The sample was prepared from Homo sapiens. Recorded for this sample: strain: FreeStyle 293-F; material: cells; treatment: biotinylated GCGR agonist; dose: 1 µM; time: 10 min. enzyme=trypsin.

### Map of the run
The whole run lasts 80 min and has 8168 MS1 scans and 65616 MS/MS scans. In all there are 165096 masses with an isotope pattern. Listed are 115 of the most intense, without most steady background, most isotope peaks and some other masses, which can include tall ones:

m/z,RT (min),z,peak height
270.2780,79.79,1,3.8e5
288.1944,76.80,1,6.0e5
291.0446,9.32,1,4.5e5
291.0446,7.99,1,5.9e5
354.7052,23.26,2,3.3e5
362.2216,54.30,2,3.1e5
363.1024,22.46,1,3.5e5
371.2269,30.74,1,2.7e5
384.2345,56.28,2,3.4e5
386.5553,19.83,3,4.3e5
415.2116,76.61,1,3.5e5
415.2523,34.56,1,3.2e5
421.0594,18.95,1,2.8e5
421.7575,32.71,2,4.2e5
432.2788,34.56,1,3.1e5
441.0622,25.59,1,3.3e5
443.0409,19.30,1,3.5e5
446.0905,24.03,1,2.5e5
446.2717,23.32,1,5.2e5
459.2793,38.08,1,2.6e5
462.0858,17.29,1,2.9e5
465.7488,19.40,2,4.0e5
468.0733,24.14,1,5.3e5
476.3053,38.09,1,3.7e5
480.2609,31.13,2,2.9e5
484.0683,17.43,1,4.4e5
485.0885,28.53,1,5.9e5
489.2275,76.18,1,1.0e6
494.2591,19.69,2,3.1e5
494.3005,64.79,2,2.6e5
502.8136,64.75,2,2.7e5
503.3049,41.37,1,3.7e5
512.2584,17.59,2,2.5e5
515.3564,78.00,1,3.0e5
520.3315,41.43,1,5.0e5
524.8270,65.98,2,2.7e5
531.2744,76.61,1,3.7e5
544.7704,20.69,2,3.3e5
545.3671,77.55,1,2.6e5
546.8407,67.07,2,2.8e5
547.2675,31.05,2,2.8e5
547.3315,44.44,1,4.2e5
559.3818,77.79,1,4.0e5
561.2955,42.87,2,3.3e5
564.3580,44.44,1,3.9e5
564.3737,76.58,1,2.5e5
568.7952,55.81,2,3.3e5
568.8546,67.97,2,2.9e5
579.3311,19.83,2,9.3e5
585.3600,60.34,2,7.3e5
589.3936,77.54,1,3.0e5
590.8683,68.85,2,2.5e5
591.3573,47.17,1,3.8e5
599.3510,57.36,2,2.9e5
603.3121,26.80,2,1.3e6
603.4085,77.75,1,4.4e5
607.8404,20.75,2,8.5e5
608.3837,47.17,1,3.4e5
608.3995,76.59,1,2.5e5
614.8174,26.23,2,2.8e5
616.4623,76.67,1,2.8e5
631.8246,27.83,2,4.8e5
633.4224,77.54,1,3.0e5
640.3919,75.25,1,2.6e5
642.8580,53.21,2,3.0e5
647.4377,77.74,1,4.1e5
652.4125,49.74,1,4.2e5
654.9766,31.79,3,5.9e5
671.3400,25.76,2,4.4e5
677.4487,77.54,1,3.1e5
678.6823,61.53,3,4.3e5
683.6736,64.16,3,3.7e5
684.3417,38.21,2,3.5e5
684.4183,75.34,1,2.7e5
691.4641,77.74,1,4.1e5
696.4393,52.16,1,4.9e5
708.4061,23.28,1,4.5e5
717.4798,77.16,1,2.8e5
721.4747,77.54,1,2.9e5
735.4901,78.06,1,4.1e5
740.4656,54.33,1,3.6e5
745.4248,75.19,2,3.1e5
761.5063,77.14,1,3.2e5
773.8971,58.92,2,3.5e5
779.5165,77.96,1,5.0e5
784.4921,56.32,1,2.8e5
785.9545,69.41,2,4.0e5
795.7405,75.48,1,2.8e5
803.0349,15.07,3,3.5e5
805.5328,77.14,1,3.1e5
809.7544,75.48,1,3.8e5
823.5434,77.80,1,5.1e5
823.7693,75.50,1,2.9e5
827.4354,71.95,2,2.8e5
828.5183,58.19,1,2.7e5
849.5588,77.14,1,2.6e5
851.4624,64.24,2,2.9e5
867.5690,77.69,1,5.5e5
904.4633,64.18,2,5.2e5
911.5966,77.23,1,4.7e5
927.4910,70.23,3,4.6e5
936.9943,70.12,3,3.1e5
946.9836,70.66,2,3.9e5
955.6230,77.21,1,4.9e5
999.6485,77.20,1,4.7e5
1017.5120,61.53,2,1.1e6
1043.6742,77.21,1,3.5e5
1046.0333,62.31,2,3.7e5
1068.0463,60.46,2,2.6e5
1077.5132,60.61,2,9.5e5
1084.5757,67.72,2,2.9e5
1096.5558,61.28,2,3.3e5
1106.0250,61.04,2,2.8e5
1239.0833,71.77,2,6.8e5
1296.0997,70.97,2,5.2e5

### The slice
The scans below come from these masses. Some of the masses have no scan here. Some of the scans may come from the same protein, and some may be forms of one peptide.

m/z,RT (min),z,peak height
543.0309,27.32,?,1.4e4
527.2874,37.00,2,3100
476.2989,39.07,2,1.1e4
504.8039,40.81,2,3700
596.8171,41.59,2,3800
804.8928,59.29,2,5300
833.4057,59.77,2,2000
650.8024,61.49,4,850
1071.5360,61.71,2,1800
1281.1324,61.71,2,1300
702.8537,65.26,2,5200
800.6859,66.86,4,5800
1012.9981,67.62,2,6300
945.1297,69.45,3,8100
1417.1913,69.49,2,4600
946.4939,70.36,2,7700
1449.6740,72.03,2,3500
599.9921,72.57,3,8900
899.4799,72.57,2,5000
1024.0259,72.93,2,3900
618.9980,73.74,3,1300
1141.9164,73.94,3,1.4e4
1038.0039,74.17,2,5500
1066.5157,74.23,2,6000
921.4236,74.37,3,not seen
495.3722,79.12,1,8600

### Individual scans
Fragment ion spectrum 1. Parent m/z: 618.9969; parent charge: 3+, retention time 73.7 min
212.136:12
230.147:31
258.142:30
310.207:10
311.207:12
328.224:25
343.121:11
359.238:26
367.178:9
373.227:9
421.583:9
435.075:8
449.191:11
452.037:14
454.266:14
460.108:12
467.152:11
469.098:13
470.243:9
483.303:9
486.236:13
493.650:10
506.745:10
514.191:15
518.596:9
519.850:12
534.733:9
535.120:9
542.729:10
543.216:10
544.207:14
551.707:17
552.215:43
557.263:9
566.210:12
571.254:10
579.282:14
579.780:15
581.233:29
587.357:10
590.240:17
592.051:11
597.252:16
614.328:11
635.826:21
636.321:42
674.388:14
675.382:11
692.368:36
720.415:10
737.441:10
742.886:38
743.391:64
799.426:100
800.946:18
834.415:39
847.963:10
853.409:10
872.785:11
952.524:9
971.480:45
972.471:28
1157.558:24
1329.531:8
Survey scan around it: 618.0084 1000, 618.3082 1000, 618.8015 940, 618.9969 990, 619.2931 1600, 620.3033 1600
Hits:
- (cam)-SLLTLLWHC(cam)SLDALR (low, 55%)
Source protein: DNA-dependent protein kinase catalytic subunit (PRKDC, P78527), if the peptide is right
Peak annotations:
* 230.147 = a2
* 258.142 = b2
* 328.224 = internal LLT
* 359.238 = y3
* 454.266 = b4-18
* 486.236 = y8^2+
* 579.282 = y9^2+
* 579.780 = y9^2+ M+1
* 587.357 = y5
* 635.826 = y10^2+
* 674.388 = y6
* 692.368 = y11^2+
* 742.886 = y12^2+
* 743.391 = y12^2+ M+1
* 799.426 = y13^2+
* 834.415 = y7
* 971.480 = y8
* 1157.558 = y9

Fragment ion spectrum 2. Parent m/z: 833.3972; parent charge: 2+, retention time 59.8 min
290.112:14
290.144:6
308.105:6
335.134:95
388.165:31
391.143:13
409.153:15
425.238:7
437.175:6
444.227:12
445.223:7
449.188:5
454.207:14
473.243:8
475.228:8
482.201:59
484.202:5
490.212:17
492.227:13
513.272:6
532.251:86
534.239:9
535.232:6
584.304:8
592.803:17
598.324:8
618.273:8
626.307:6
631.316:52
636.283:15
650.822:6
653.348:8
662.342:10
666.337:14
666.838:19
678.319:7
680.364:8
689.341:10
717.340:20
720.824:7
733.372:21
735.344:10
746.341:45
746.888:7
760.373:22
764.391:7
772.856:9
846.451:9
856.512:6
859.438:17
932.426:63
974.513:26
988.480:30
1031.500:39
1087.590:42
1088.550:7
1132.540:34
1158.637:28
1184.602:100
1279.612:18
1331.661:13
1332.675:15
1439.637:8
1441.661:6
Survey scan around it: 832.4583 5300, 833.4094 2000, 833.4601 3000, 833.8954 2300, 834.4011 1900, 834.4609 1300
Hits:
- (cam)-YNFPVEVEVPMER (medium, 75%)
Source protein: DNA-dependent protein kinase catalytic subunit (PRKDC, P78527), if the peptide is right
Peak annotations:
* 335.134 = b2
* 425.238 = internal PVEV
* 454.207 = a3
* 482.201 = b3
* 532.251 = y4
* 592.803 = y10^2+
* 631.316 = y5
* 653.348 = internal PVEVEV
* 666.337 = y11^2+
* 666.838 = y11^2+ M+1
* 678.319 = b5
* 760.373 = y6
* 859.438 = y7
* 988.480 = y8
* 1184.602 = y10
* 1331.661 = y11
* 1332.675 = y11 M+1

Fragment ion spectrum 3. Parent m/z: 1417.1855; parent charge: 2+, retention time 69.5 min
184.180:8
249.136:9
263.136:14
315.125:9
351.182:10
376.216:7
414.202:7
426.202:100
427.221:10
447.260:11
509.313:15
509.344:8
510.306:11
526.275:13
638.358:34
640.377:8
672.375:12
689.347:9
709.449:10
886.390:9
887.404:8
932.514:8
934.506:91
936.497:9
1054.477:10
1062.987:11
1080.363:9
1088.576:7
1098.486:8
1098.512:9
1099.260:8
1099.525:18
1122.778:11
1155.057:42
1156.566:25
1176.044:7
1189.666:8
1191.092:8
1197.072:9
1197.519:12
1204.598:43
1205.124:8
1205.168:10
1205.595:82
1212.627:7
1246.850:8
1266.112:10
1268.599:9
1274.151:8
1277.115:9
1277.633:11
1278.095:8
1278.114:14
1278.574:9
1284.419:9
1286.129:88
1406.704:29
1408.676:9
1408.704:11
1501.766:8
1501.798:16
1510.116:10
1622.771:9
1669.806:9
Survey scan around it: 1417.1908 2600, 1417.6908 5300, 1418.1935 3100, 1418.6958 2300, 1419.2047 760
Hits:
- DQAVAVQHSVEEITDNYPQAIVYPF (fairly high, 90%)
Source protein: DNA-dependent protein kinase catalytic subunit (PRKDC, P78527)
Peak annotations:
* 263.136 = y2
* 315.125 = b3
* 414.202 = b4
* 426.202 = y3
* 447.260 = internal AIVY
* 509.313 = internal PQAIV
* 638.358 = y5
* 672.375 = internal PQAIVY
* 934.506 = y8
* 1054.477 = b19-17^2+
* 1062.987 = b19^2+
* 1098.512 = b20^2+
* 1155.057 = b21^2+
* 1204.598 = b22^2+
* 1277.115 = b23-18^2+
* 1277.633 = b23-17^2+
* 1286.129 = b23^2+
* 1406.704 = b13
* 1408.676 = precursor-17^2+
* 1622.771 = b15
* 1669.806 = y14

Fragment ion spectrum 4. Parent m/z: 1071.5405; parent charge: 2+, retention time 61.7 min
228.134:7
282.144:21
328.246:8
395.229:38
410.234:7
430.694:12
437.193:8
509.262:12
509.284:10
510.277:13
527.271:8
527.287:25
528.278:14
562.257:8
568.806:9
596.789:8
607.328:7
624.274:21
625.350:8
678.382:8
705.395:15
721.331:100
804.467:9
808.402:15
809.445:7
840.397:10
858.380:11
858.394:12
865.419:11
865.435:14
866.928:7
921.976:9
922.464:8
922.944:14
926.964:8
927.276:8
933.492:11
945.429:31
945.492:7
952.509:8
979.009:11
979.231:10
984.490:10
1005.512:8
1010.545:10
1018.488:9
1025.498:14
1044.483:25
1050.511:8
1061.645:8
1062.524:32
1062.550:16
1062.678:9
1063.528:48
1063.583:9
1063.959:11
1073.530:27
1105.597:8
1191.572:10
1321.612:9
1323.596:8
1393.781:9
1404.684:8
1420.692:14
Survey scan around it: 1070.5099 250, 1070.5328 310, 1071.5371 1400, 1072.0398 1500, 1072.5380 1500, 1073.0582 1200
Hits:
- (cam)-ELLNPVVEFVSHPSTTC(cam)R (low, 45%)
- E(cam)LLNPVVEFVSHPSTTC(cam)R (very low, 15%)
Source protein: DNA-dependent protein kinase catalytic subunit (PRKDC, P78527), if the peptide is right
Peak annotations under the best match:
* 228.134 = internal LN
* 282.144 = b2-18
* 395.229 = b3-18
* 509.262 = b4-18
* 527.287 = b4
* 624.274 = y5
* 705.395 = b6-18
* 721.331 = y6
* 804.467 = b7-18
* 808.402 = y14^2+
* 840.397 = y7-18
* 858.394 = y7
* 865.419 = y15^2+
* 921.976 = y16^2+
* 933.492 = b8-18
* 945.429 = y8
* 984.490 = b17^2+
* 1044.483 = y9
* 1062.524 = precursor-18^2+
* 1191.572 = y10

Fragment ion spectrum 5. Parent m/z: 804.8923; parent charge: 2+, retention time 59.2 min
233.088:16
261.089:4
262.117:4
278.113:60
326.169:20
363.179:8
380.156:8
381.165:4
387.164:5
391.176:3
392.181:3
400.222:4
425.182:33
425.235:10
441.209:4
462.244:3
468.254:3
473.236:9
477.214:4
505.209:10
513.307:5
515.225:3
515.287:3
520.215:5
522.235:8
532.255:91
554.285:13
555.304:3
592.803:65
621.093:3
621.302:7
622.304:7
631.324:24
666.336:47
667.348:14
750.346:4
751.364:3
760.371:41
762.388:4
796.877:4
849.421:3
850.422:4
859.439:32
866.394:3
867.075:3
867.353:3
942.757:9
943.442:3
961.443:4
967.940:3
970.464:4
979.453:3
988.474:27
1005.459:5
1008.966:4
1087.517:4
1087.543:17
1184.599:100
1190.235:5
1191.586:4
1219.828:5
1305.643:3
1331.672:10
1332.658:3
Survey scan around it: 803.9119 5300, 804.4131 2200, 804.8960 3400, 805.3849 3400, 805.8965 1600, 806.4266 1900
Hits:
- YNFPVEVEVPMER (high, 99%)
Source protein: DNA-dependent protein kinase catalytic subunit (PRKDC, P78527)
Peak annotations:
* 261.089 = b2-17
* 262.117 = internal NF
* 278.113 = b2
* 326.169 = internal PVE
* 425.182 = b3
* 473.236 = internal FPVE
* 505.209 = b4-17
* 515.225 = y4-17
* 522.235 = b4
* 532.255 = y4
* 554.285 = internal PVEVE
* 592.803 = y10^2+
* 621.302 = b5
* 631.324 = y5
* 666.336 = y11^2+
* 750.346 = b6
* 760.371 = y6
* 849.421 = b7
* 850.422 = b7 M+1
* 859.439 = y7
* 961.443 = b8-17
* 970.464 = y8-18
* 988.474 = y8
* 1087.543 = y9
* 1184.599 = y10
* 1305.643 = b11
* 1331.672 = y11

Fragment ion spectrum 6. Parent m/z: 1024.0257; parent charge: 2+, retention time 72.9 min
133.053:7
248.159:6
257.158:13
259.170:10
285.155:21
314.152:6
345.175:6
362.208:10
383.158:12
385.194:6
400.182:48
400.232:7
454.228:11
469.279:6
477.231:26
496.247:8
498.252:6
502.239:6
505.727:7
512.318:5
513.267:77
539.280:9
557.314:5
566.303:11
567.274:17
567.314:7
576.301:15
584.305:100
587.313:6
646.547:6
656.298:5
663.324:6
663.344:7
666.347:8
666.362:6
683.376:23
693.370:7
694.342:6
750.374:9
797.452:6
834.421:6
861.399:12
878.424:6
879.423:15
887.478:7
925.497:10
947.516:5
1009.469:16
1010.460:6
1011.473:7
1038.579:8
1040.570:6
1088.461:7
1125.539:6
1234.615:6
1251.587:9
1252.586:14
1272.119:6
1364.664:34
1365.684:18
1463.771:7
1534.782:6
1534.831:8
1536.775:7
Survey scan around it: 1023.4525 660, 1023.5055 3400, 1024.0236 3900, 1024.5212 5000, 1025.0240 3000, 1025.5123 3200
Hits:
- (cam)-NLDLAVLELMQSSVDNTK (medium, 65%)
Source protein: DNA-dependent protein kinase catalytic subunit (PRKDC, P78527), if the peptide is right
Peak annotations:
* 248.159 = y2
* 257.158 = a2
* 285.155 = b2
* 345.175 = y3-17
* 362.208 = y3
* 383.158 = b3-17
* 400.182 = b3
* 477.231 = y4
* 496.247 = b4-17
* 513.267 = b4
* 566.303 = b5-18
* 567.274 = b5-17
* 576.301 = y5
* 584.305 = b5
* 663.324 = y6
* 666.347 = b6-17
* 683.376 = b6
* 750.374 = y7
* 861.399 = y8-17
* 878.424 = y8
* 925.497 = b8
* 1009.469 = y9
* 1038.579 = b9
* 1251.587 = y11
* 1252.586 = y11 M+1
* 1364.664 = y12
* 1534.782 = y14

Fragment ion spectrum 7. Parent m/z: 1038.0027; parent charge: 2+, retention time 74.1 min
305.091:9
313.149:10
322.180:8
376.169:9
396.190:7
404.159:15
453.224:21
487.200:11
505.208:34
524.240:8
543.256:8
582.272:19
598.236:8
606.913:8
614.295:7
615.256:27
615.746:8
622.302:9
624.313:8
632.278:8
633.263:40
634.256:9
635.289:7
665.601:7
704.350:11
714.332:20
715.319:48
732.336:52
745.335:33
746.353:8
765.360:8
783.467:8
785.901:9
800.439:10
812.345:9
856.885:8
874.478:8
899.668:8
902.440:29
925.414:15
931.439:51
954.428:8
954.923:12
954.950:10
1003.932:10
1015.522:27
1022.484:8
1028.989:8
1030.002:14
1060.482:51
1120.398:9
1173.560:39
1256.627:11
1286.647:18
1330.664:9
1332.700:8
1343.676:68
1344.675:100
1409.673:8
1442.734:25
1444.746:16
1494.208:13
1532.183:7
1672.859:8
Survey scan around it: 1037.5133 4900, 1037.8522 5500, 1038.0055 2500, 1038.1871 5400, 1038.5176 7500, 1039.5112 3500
Hits:
- GSC(cam)VTQVGLLESVYEMFR (high, 99%)
Source protein: DNA-dependent protein kinase catalytic subunit (PRKDC, P78527)
Peak annotations:
* 305.091 = b3
* 404.159 = b4
* 453.224 = y3
* 487.200 = b5-18
* 505.208 = b5
* 582.272 = y4
* 615.256 = b6-18
* 633.263 = b6
* 714.332 = b7-18
* 715.319 = b7-17
* 732.336 = b7
* 745.335 = y5
* 785.901 = y13^2+
* 902.440 = b9
* 931.439 = y7
* 1015.522 = b10
* 1028.989 = precursor-18^2+
* 1060.482 = y8
* 1173.560 = y9
* 1286.647 = y10
* 1330.664 = b13
* 1343.676 = y11
* 1344.675 = y11 M+1
* 1442.734 = y12

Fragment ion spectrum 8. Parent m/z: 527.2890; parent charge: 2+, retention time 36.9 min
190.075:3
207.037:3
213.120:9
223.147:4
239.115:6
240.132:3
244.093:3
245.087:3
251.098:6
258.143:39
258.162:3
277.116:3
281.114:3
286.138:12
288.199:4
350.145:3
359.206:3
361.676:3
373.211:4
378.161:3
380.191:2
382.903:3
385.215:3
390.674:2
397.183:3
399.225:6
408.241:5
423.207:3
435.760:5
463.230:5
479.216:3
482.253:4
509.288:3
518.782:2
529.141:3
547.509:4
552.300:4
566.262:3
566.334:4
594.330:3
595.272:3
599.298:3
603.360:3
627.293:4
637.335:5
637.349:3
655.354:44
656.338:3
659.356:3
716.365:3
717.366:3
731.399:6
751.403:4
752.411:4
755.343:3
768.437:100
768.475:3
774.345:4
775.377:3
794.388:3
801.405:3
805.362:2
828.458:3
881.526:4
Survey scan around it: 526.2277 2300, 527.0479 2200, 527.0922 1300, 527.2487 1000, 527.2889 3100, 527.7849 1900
Hits:
- (cam)-DILETHLR (medium, 75%)
- D(cam)ILETHLR (very low, 10%)
Source protein: DNA-dependent protein kinase catalytic subunit (PRKDC, P78527)
Peak annotations under the best match:
* 239.115 = internal TH
* 258.143 = a2
* 286.138 = b2
* 288.199 = y2
* 399.225 = b3
* 408.241 = y3-17
* 509.288 = y4-17
* 518.782 = precursor-17^2+
* 637.335 = y5-18
* 655.354 = y5
* 751.403 = y6-17
* 768.437 = y6
* 881.526 = y7

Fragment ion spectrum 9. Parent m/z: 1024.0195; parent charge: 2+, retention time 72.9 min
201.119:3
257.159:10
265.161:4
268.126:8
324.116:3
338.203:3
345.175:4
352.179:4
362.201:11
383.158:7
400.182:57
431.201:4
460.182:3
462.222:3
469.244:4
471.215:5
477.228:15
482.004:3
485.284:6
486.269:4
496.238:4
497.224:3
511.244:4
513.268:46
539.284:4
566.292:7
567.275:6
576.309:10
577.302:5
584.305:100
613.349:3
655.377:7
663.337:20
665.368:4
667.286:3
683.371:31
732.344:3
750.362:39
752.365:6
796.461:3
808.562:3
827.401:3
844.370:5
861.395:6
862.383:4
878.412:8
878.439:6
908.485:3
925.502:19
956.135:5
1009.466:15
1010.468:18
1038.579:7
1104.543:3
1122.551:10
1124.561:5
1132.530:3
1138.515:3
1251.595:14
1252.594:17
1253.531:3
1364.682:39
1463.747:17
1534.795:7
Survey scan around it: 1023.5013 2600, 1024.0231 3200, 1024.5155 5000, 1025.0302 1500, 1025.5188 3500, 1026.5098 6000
Hits:
- (cam)-NLDLAVLELMQSSVDNTK (low, 60%)
Source protein: DNA-dependent protein kinase catalytic subunit (PRKDC, P78527), if the peptide is right
Peak annotations:
* 257.159 = a2
* 268.126 = b2-17
* 345.175 = y3-17
* 362.201 = y3
* 383.158 = b3-17
* 400.182 = b3
* 477.228 = y4
* 496.238 = b4-17
* 513.268 = b4
* 566.292 = b5-18
* 567.275 = b5-17
* 576.309 = y5
* 584.305 = b5
* 655.377 = a6
* 663.337 = y6
* 665.368 = b6-18
* 683.371 = b6
* 732.344 = y7-18
* 750.362 = y7
* 796.461 = b7
* 861.395 = y8-17
* 878.412 = y8
* 908.485 = b8-17
* 925.502 = b8
* 1009.466 = y9
* 1010.468 = y9 M+1
* 1038.579 = b9
* 1104.543 = y10-18
* 1122.551 = y10
* 1251.595 = y11
* 1252.594 = y11 M+1
* 1364.682 = y12
* 1463.747 = y13
* 1534.795 = y14

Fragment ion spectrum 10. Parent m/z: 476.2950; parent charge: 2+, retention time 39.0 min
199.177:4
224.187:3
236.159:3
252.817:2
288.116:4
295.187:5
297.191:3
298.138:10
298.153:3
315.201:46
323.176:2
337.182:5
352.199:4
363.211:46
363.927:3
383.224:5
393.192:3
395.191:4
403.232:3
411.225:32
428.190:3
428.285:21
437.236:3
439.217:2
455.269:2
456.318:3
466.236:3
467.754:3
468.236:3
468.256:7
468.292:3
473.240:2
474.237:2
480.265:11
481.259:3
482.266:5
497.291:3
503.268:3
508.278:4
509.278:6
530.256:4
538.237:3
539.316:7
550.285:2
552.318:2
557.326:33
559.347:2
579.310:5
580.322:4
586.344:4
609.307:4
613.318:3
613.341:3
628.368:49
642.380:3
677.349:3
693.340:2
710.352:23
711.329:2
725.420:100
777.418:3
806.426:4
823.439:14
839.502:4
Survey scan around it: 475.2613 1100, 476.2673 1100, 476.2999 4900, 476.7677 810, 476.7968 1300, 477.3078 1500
Hits:
- LLPAELPAK (high, 99%)
Source protein: DNA-dependent protein kinase catalytic subunit (PRKDC, P78527)
Peak annotations:
* 199.177 = a2
* 297.191 = y3-18
* 298.138 = internal PAE
* 315.201 = y3
* 363.211 = y7^2+
* 411.225 = internal LPAE
* 428.285 = y4
* 508.278 = internal PAELP
* 539.316 = y5-18
* 557.326 = y5
* 579.310 = internal PAELPA
* 628.368 = y6
* 725.420 = y7

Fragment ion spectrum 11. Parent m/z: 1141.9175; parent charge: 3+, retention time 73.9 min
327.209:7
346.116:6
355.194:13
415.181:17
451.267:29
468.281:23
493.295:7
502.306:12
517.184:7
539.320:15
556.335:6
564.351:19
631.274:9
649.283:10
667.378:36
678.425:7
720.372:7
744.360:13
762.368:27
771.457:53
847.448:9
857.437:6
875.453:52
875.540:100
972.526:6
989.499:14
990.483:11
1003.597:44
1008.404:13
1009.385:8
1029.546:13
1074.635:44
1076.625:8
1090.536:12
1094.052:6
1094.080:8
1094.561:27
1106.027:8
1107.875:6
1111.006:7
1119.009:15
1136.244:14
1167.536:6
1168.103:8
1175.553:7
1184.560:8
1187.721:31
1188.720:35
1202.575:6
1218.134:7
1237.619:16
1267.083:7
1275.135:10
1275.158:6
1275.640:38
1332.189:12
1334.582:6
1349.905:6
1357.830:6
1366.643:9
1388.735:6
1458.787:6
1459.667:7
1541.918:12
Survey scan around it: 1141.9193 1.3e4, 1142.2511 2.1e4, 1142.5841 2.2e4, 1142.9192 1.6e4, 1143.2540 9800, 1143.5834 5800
Hits:
- EEGVSFLINTFEGGGC(cam)GQPSGILAQPTLLYLR (high, 99%)
Source protein: DNA-dependent protein kinase catalytic subunit (PRKDC, P78527)
Peak annotations:
* 415.181 = b4
* 451.267 = y3
* 468.281 = internal PSGIL
* 493.295 = y8-18^2+
* 502.306 = y8^2+
* 539.320 = internal PSGILA
* 564.351 = y4
* 631.274 = b6-18
* 649.283 = b6
* 744.360 = b7-18
* 762.368 = b7
* 771.457 = y14^2+
* 857.437 = b8-18
* 875.453 = b8
* 875.540 = y7
* 972.526 = y18^2+
* 989.499 = b9
* 1003.597 = y8
* 1029.546 = y20^2+
* 1074.635 = y9
* 1090.536 = b10
* 1094.052 = y21^2+
* 1136.244 = precursor-17^3+
* 1187.721 = y10
* 1188.720 = y10 M+1
* 1218.134 = y23^2+
* 1237.619 = b11
* 1275.135 = y24^2+
* 1357.830 = y12
* 1366.643 = b12
* 1541.918 = y14

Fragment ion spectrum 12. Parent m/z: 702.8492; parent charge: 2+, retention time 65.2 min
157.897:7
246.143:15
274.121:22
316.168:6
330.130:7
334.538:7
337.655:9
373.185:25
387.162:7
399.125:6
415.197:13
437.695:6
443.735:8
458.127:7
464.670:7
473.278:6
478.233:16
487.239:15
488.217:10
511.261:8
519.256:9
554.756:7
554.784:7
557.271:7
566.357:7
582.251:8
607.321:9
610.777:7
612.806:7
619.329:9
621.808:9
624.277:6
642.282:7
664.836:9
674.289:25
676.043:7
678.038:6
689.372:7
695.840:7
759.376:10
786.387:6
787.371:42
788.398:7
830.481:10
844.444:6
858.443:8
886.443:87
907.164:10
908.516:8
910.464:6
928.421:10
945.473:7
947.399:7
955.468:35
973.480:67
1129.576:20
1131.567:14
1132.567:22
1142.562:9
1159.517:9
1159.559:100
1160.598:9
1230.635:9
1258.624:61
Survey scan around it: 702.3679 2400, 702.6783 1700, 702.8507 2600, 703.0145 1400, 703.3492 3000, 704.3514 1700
Hits:
- TRDDWLVSWVQ (high, 99%)
Source protein: DNA-dependent protein kinase catalytic subunit (PRKDC, P78527)
Peak annotations:
* 246.143 = y2
* 274.121 = internal SW
* 373.185 = b3
* 387.162 = internal RDD
* 415.197 = y3-17
* 478.233 = b8-18^2+
* 487.239 = b8^2+
* 488.217 = b4
* 519.256 = y4
* 674.289 = b5
* 759.376 = a6
* 787.371 = b6
* 858.443 = a7
* 886.443 = b7
* 955.468 = b8-18
* 973.480 = b8
* 1131.567 = a9
* 1159.559 = b9
* 1230.635 = a10
* 1258.624 = b10

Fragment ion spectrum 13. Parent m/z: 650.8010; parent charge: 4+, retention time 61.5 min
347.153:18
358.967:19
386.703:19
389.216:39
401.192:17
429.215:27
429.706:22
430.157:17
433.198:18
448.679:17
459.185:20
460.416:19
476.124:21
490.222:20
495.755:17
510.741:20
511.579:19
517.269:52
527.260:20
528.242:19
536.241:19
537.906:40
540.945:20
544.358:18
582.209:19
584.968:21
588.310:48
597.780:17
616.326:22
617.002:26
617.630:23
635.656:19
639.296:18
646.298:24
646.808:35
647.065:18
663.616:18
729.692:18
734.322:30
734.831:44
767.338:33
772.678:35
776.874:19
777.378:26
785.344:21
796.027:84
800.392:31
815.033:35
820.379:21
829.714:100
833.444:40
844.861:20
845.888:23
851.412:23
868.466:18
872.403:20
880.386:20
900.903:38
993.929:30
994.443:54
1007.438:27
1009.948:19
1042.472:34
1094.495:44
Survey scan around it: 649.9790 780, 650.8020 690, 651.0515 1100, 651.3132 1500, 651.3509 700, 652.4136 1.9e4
Hits:
- ITAQSIEELC(cam)AVNLYGPDAQVDR + a calcium ion in place of two protons (+37.947 Da) (site open) (low, 40%)
Source protein: DNA-dependent protein kinase catalytic subunit (PRKDC, P78527), if the peptide is right
Peak annotations:
* 389.216 = y3
* 429.215 = y8^2+
* 510.741 = y9^2+
* 517.269 = y4
* 588.310 = y5
* 646.298 = precursor-18^4+
* 800.392 = y7
* 993.929 = y17^2+

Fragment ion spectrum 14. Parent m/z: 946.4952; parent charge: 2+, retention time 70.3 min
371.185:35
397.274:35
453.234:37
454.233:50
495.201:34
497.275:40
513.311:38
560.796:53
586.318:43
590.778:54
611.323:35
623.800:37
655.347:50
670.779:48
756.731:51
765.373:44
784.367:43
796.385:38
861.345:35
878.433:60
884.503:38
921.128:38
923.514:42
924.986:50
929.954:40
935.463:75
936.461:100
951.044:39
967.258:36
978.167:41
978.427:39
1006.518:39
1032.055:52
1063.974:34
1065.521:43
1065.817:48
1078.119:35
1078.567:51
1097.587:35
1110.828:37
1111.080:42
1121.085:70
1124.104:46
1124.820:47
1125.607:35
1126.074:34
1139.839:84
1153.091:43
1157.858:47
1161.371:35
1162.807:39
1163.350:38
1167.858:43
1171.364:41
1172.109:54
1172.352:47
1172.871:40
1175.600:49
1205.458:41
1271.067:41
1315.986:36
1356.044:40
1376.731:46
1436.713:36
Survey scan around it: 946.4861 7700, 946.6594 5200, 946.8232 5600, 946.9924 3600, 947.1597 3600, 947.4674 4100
Hits: unidentified

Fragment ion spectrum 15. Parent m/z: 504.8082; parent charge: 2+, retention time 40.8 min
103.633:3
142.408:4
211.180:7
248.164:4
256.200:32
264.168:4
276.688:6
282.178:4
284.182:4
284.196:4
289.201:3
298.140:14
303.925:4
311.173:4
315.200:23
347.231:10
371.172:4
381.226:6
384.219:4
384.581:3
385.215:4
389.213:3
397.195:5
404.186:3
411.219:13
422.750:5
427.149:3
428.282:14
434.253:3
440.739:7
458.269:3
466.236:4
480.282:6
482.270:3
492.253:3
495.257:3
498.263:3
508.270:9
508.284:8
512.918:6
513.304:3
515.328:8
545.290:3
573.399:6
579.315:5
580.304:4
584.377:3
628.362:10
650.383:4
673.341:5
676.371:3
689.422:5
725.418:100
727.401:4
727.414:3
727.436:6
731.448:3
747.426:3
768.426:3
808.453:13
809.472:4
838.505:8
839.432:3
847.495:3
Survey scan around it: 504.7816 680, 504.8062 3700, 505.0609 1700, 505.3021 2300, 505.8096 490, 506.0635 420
Compared with scan 10, the neutral mass is about 57.03 Da heavier. Recurring here: scan 10's y3, y4, y6 and y7.
Hits:
- (cam)-LLPAELPAK (fairly high, 90%)
Source protein: DNA-dependent protein kinase catalytic subunit (PRKDC, P78527)
Peak annotations:
* 256.200 = a2
* 282.178 = internal LPA
* 284.196 = b2
* 298.140 = internal PAE
* 315.200 = y3
* 411.219 = internal LPAE
* 428.282 = y4
* 579.315 = internal PAELPA
* 628.362 = y6
* 725.418 = y7
* 838.505 = y8

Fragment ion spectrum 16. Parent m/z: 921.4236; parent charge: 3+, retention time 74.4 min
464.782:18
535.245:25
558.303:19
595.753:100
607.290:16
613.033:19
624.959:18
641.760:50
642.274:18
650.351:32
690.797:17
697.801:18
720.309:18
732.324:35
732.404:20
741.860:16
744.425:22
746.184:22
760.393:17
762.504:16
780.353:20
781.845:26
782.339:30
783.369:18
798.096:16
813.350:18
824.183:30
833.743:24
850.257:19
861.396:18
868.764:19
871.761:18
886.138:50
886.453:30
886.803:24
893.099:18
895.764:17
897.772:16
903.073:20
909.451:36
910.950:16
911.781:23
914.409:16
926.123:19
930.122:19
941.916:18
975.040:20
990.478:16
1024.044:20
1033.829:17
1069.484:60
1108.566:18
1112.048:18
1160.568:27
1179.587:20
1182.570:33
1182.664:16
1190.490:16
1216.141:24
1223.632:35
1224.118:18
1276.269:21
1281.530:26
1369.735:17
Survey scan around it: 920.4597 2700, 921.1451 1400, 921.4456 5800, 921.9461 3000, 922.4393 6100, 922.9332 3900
Hits:
- (cam)-LYHC(cam)AAYNC(cam)AISVIC(cam)C(cam)VFNELK (very low, 20%)
- LYH(cam)C(cam)AAYNC(cam)AISVIC(cam)C(cam)VFNELK (very low, 15%)
Source protein: DNA-dependent protein kinase catalytic subunit (PRKDC, P78527), if the peptide is right
Peak annotations under the best match:
* 535.245 = y8^2+
* 650.351 = y5
* 697.801 = b11^2+
* 732.324 = b12-18^2+
* 732.404 = y6-17
* 781.845 = b13-18^2+
* 782.339 = b13-17^2+
* 909.451 = y7
* 1069.484 = y8
* 1182.570 = y9
* 1281.530 = b10

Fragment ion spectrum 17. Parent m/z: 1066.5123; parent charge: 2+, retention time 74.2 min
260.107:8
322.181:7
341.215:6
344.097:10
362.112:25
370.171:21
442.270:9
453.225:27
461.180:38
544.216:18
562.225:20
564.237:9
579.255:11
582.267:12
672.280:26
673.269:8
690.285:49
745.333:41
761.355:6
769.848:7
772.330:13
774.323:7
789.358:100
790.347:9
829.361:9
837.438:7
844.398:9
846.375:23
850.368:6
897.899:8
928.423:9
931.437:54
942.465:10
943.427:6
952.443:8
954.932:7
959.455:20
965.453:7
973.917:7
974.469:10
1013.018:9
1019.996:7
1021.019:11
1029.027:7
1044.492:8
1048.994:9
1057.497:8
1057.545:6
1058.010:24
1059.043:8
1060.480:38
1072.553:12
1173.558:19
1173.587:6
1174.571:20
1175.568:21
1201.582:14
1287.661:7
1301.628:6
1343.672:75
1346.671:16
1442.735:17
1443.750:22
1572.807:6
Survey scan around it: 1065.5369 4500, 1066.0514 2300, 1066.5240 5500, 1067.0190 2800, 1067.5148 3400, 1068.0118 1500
Relative to scan 7, the neutral mass is about 57.02 Da heavier. Recurring here: that scan's y3, y4, y5, y7, y8, y9, y11 and y12. Shifted by that mass: scan 7's b3 to 362.112, b4 to 461.180, b5 to 562.225, b6 to 690.285, b7 to 789.358.
Hits:
- (cam)-GSC(cam)VTQVGLLESVYEMFR (medium, 75%)
Source protein: DNA-dependent protein kinase catalytic subunit (PRKDC, P78527), if the peptide is right
Peak annotations:
* 260.107 = internal C(cam)V
* 344.097 = b3-18
* 362.112 = b3
* 453.225 = y3
* 461.180 = b4
* 544.216 = b5-18
* 562.225 = b5
* 582.267 = y4
* 672.280 = b6-18
* 673.269 = b6-17
* 690.285 = b6
* 745.333 = y5
* 761.355 = a7
* 772.330 = b7-17
* 789.358 = b7
* 829.361 = b8-17
* 844.398 = y6
* 846.375 = b8
* 931.437 = y7
* 959.455 = b9
* 1057.497 = precursor-18^2+
* 1058.010 = precursor-17^2+
* 1060.480 = y8
* 1072.553 = b10
* 1173.558 = y9
* 1173.587 = a11
* 1174.571 = y9 M+1
* 1175.568 = y9 M+2
* 1201.582 = b11
* 1343.672 = y11
* 1442.735 = y12
* 1443.750 = y12 M+1

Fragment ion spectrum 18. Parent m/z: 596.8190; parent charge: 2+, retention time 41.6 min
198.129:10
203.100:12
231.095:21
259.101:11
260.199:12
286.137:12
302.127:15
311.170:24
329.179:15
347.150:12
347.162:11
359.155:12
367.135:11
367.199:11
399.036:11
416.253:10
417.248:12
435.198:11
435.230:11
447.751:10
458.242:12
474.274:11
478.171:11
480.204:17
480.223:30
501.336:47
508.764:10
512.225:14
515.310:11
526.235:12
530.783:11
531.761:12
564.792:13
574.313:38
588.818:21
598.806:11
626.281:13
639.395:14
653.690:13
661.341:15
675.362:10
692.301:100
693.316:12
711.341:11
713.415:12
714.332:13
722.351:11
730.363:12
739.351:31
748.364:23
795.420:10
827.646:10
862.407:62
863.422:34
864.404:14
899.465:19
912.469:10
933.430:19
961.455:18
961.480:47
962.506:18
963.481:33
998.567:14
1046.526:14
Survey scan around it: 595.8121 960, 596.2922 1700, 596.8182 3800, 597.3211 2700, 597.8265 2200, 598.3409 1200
Hits:
- (cam)-HGDLPDIQIK (very low, 30%)
- H(cam)GDLPDIQIK (very low, 25%)
Source protein: DNA-dependent protein kinase catalytic subunit (PRKDC, P78527), if the peptide is right
Peak annotations under the best match:
* 260.199 = y2
* 286.137 = internal GDL
* 367.135 = b3
* 480.223 = b4
* 501.336 = y4
* 692.301 = b6
* 713.415 = y6
* 933.430 = b8
* 998.567 = y9
* 1046.526 = b9

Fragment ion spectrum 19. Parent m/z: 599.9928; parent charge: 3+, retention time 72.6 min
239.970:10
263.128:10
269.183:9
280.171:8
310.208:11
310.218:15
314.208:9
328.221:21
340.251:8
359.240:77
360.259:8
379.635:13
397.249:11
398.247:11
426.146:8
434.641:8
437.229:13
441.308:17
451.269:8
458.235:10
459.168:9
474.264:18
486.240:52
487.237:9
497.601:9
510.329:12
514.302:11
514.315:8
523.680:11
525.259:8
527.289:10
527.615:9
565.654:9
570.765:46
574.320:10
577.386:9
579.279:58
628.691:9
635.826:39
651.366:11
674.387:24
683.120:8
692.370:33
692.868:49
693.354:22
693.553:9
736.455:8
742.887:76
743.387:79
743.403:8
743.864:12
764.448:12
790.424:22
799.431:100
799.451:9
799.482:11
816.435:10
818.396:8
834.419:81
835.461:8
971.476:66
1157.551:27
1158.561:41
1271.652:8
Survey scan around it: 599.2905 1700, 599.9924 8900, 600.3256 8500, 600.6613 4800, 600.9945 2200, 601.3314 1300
Hits:
- SLLTLLWHC(cam)SLDALR (high, 99%)
Source protein: DNA-dependent protein kinase catalytic subunit (PRKDC, P78527)
Peak annotations:
* 314.208 = b3
* 328.221 = internal LLT
* 359.240 = y3
* 397.249 = b4-18
* 437.229 = internal LWH
* 441.308 = internal LLTL
* 474.264 = y4
* 486.240 = y8^2+
* 510.329 = b5-18
* 514.302 = internal TLLW
* 570.765 = y9-17^2+
* 579.279 = y9^2+
* 635.826 = y10^2+
* 674.387 = y6
* 692.370 = y11^2+
* 692.868 = y11^2+ M+1
* 742.887 = y12^2+
* 743.387 = y12^2+ M+1
* 790.424 = y13-18^2+
* 799.431 = y13^2+
* 834.419 = y7
* 971.476 = y8
* 1157.551 = y9

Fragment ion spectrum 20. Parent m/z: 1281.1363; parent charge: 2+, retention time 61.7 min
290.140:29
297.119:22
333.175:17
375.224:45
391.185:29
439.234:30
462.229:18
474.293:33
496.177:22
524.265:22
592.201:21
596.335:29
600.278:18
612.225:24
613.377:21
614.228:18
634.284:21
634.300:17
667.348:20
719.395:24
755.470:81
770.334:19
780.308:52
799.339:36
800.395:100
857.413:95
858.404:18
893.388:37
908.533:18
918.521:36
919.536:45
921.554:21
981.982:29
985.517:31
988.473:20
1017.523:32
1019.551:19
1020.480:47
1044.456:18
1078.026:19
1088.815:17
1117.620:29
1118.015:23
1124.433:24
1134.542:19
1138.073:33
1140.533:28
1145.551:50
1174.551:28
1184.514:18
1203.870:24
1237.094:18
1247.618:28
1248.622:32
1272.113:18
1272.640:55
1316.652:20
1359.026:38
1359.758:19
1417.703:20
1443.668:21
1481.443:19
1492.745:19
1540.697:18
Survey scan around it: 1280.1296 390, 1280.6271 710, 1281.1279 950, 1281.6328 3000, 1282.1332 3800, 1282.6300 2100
Hits: no reliable match

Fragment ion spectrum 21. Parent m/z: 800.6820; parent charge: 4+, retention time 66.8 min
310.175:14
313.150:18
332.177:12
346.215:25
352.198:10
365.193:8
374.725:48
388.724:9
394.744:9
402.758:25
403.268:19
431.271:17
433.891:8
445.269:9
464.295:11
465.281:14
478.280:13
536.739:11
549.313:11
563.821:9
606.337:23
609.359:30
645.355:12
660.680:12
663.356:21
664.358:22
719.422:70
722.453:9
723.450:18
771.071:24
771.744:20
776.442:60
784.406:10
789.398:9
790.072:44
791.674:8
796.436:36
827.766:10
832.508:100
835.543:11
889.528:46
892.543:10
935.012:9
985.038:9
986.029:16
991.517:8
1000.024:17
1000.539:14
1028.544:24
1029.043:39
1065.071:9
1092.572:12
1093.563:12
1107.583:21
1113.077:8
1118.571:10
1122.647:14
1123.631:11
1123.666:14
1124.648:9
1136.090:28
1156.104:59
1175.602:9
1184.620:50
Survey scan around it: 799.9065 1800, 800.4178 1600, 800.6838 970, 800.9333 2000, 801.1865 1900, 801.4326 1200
Hits:
- AGLLH(cam)NILPSQSTDLHHSVGTELLSLVYK (very low, 10%)
- (cam)-AGLLHNILPSQSTDLHHSVGTELLSLVYK (very low, 10%)
- AGLLHNILPSQSTDLHH(cam)SVGTELLSLVYK (very low, 5%)
- AGLLHNILPSQSTDLH(cam)HSVGTELLSLVYK (very low, 5%)
Source protein: DNA-dependent protein kinase catalytic subunit (PRKDC, P78527), if the peptide is right
Peak annotations under the best match:
* 310.175 = y2
* 313.150 = internal PSQ
* 332.177 = b6^2+
* 388.724 = b7^2+
* 445.269 = b8^2+
* 478.280 = internal GLLH(cam)
* 549.313 = b5
* 609.359 = y5
* 645.355 = b6-18
* 663.356 = b6
* 722.453 = y6
* 771.071 = y21^3+
* 776.442 = b7
* 796.436 = precursor-17^4+
* 835.543 = y7
* 889.528 = b8
* 991.517 = y18-17^2+
* 1000.024 = y18^2+
* 1107.583 = y20^2+
* 1118.571 = b21^2+
* 1122.647 = y10
* 1156.104 = y21^2+
* 1184.620 = b11-17

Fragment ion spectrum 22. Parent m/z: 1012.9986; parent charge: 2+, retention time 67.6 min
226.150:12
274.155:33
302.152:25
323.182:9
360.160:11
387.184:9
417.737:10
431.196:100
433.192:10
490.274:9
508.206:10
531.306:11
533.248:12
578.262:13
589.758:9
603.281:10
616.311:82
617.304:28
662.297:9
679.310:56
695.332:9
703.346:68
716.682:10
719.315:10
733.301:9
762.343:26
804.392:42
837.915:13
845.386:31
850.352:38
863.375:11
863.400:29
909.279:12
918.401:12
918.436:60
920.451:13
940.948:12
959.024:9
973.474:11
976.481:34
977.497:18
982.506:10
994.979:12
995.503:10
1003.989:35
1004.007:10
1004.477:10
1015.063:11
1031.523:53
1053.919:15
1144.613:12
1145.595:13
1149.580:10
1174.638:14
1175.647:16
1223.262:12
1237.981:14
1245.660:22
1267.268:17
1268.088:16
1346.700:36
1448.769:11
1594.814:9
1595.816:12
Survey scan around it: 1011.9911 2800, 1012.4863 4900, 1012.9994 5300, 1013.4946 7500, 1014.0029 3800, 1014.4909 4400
Hits:
- (cam)-IMEFTTTLLNTSPEGWK (medium, 70%)
Source protein: DNA-dependent protein kinase catalytic subunit (PRKDC, P78527), if the peptide is right
Peak annotations:
* 274.155 = a2
* 302.152 = b2
* 431.196 = b3
* 578.262 = b4
* 616.311 = y5
* 679.310 = b5
* 703.346 = y6
* 762.343 = b6-18
* 804.392 = y7
* 863.400 = b7-18
* 918.436 = y8
* 976.481 = b8-18
* 1004.007 = precursor-18^2+
* 1004.477 = precursor-17^2+
* 1031.523 = y9
* 1144.613 = y10
* 1245.660 = y11
* 1346.700 = y12
* 1594.814 = y14
* 1595.816 = y14 M+1

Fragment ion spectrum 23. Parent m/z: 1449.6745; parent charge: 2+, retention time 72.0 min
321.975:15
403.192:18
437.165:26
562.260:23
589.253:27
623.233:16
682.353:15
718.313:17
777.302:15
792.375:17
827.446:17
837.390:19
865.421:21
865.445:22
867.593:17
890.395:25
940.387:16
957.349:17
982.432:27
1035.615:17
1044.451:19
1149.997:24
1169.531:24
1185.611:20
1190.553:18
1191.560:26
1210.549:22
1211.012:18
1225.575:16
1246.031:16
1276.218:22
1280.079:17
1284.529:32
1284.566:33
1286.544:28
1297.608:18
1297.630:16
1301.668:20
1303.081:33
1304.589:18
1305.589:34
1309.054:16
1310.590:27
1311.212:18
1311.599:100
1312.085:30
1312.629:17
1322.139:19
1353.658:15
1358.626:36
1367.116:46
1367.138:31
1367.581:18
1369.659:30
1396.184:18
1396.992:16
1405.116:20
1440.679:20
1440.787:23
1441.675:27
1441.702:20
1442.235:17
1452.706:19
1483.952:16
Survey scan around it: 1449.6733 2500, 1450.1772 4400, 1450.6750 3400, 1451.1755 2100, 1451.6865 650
Hits:
- SSFDWLTGSSTDPLVDHTSPSSDSLLF (medium, 80%)
Source protein: DNA-dependent protein kinase catalytic subunit (PRKDC, P78527), if the peptide is right
Peak annotations:
* 437.165 = b4
* 718.313 = b6-18
* 837.390 = b7
* 865.421 = y8
* 1169.531 = b11
* 1190.553 = y11
* 1210.549 = b23^2+
* 1280.079 = y24-18^2+
* 1284.529 = b12
* 1305.589 = y12
* 1310.590 = b25^2+
* 1353.658 = y25-18^2+
* 1367.138 = b26^2+
* 1440.679 = precursor-18^2+

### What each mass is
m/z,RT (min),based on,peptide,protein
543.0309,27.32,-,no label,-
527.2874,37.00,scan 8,(cam)-DILETHLR (site uncertain),PRKDC
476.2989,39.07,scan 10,LLPAELPAK,PRKDC
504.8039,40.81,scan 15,(cam)-LLPAELPAK,PRKDC
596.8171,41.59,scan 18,(cam)-HGDLPDIQIK (only a guess),"PRKDC, if the peptide is right"
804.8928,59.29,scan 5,YNFPVEVEVPMER,PRKDC
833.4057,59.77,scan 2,(cam)-YNFPVEVEVPMER (uncertain),"PRKDC, if the peptide is right"
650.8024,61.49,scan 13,"ITAQSIEELC(cam)AVNLYGPDAQVDR plus a calcium ion in place of two protons (+37.947 Da), site not determined (only a guess)","PRKDC, if the peptide is right"
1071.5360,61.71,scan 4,(cam)-ELLNPVVEFVSHPSTTC(cam)R (only a guess),"PRKDC, if the peptide is right"
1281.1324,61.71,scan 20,no label,-
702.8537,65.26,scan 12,TRDDWLVSWVQ,PRKDC
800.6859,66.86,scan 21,AGLLH(cam)NILPSQSTDLHHSVGTELLSLVYK (only a guess),"PRKDC, if the peptide is right"
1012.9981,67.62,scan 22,(cam)-IMEFTTTLLNTSPEGWK (uncertain),"PRKDC, if the peptide is right"
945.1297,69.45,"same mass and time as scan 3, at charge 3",DQAVAVQHSVEEITDNYPQAIVYPF,PRKDC
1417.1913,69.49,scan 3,DQAVAVQHSVEEITDNYPQAIVYPF,PRKDC
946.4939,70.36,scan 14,no label,-
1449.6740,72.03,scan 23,SSFDWLTGSSTDPLVDHTSPSSDSLLF (uncertain),"PRKDC, if the peptide is right"
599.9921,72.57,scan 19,SLLTLLWHC(cam)SLDALR,PRKDC
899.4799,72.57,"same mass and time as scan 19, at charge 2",SLLTLLWHC(cam)SLDALR,PRKDC
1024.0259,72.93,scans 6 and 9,(cam)-NLDLAVLELMQSSVDNTK (uncertain),"PRKDC, if the peptide is right"
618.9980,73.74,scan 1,(cam)-SLLTLLWHC(cam)SLDALR (uncertain),"PRKDC, if the peptide is right"
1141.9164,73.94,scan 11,EEGVSFLINTFEGGGC(cam)GQPSGILAQPTLLYLR,PRKDC
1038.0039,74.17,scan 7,GSC(cam)VTQVGLLESVYEMFR,PRKDC
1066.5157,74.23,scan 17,(cam)-GSC(cam)VTQVGLLESVYEMFR (uncertain),"PRKDC, if the peptide is right"
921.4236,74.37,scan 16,(cam)-LYHC(cam)AAYNC(cam)AISVIC(cam)C(cam)VFNELK (only a guess),"PRKDC, if the peptide is right"
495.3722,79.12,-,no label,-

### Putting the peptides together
- Scans 3, 5, 7, 8, 10, 11, 12, 15 and 19: 8 peptides of DNA-dependent protein kinase catalytic subunit (PRKDC, P78527). These scans cover residues 1214-1245, 1413-1420, 1789-1806, 1823-1837, 1988-2000, 2900-2908, 3268-3278 and 3509-3533 of its 4128 residues. Scans 1, 2, 4, 6, 9, 13, 16, 17, 18, 21, 22 and 23 may belong here too.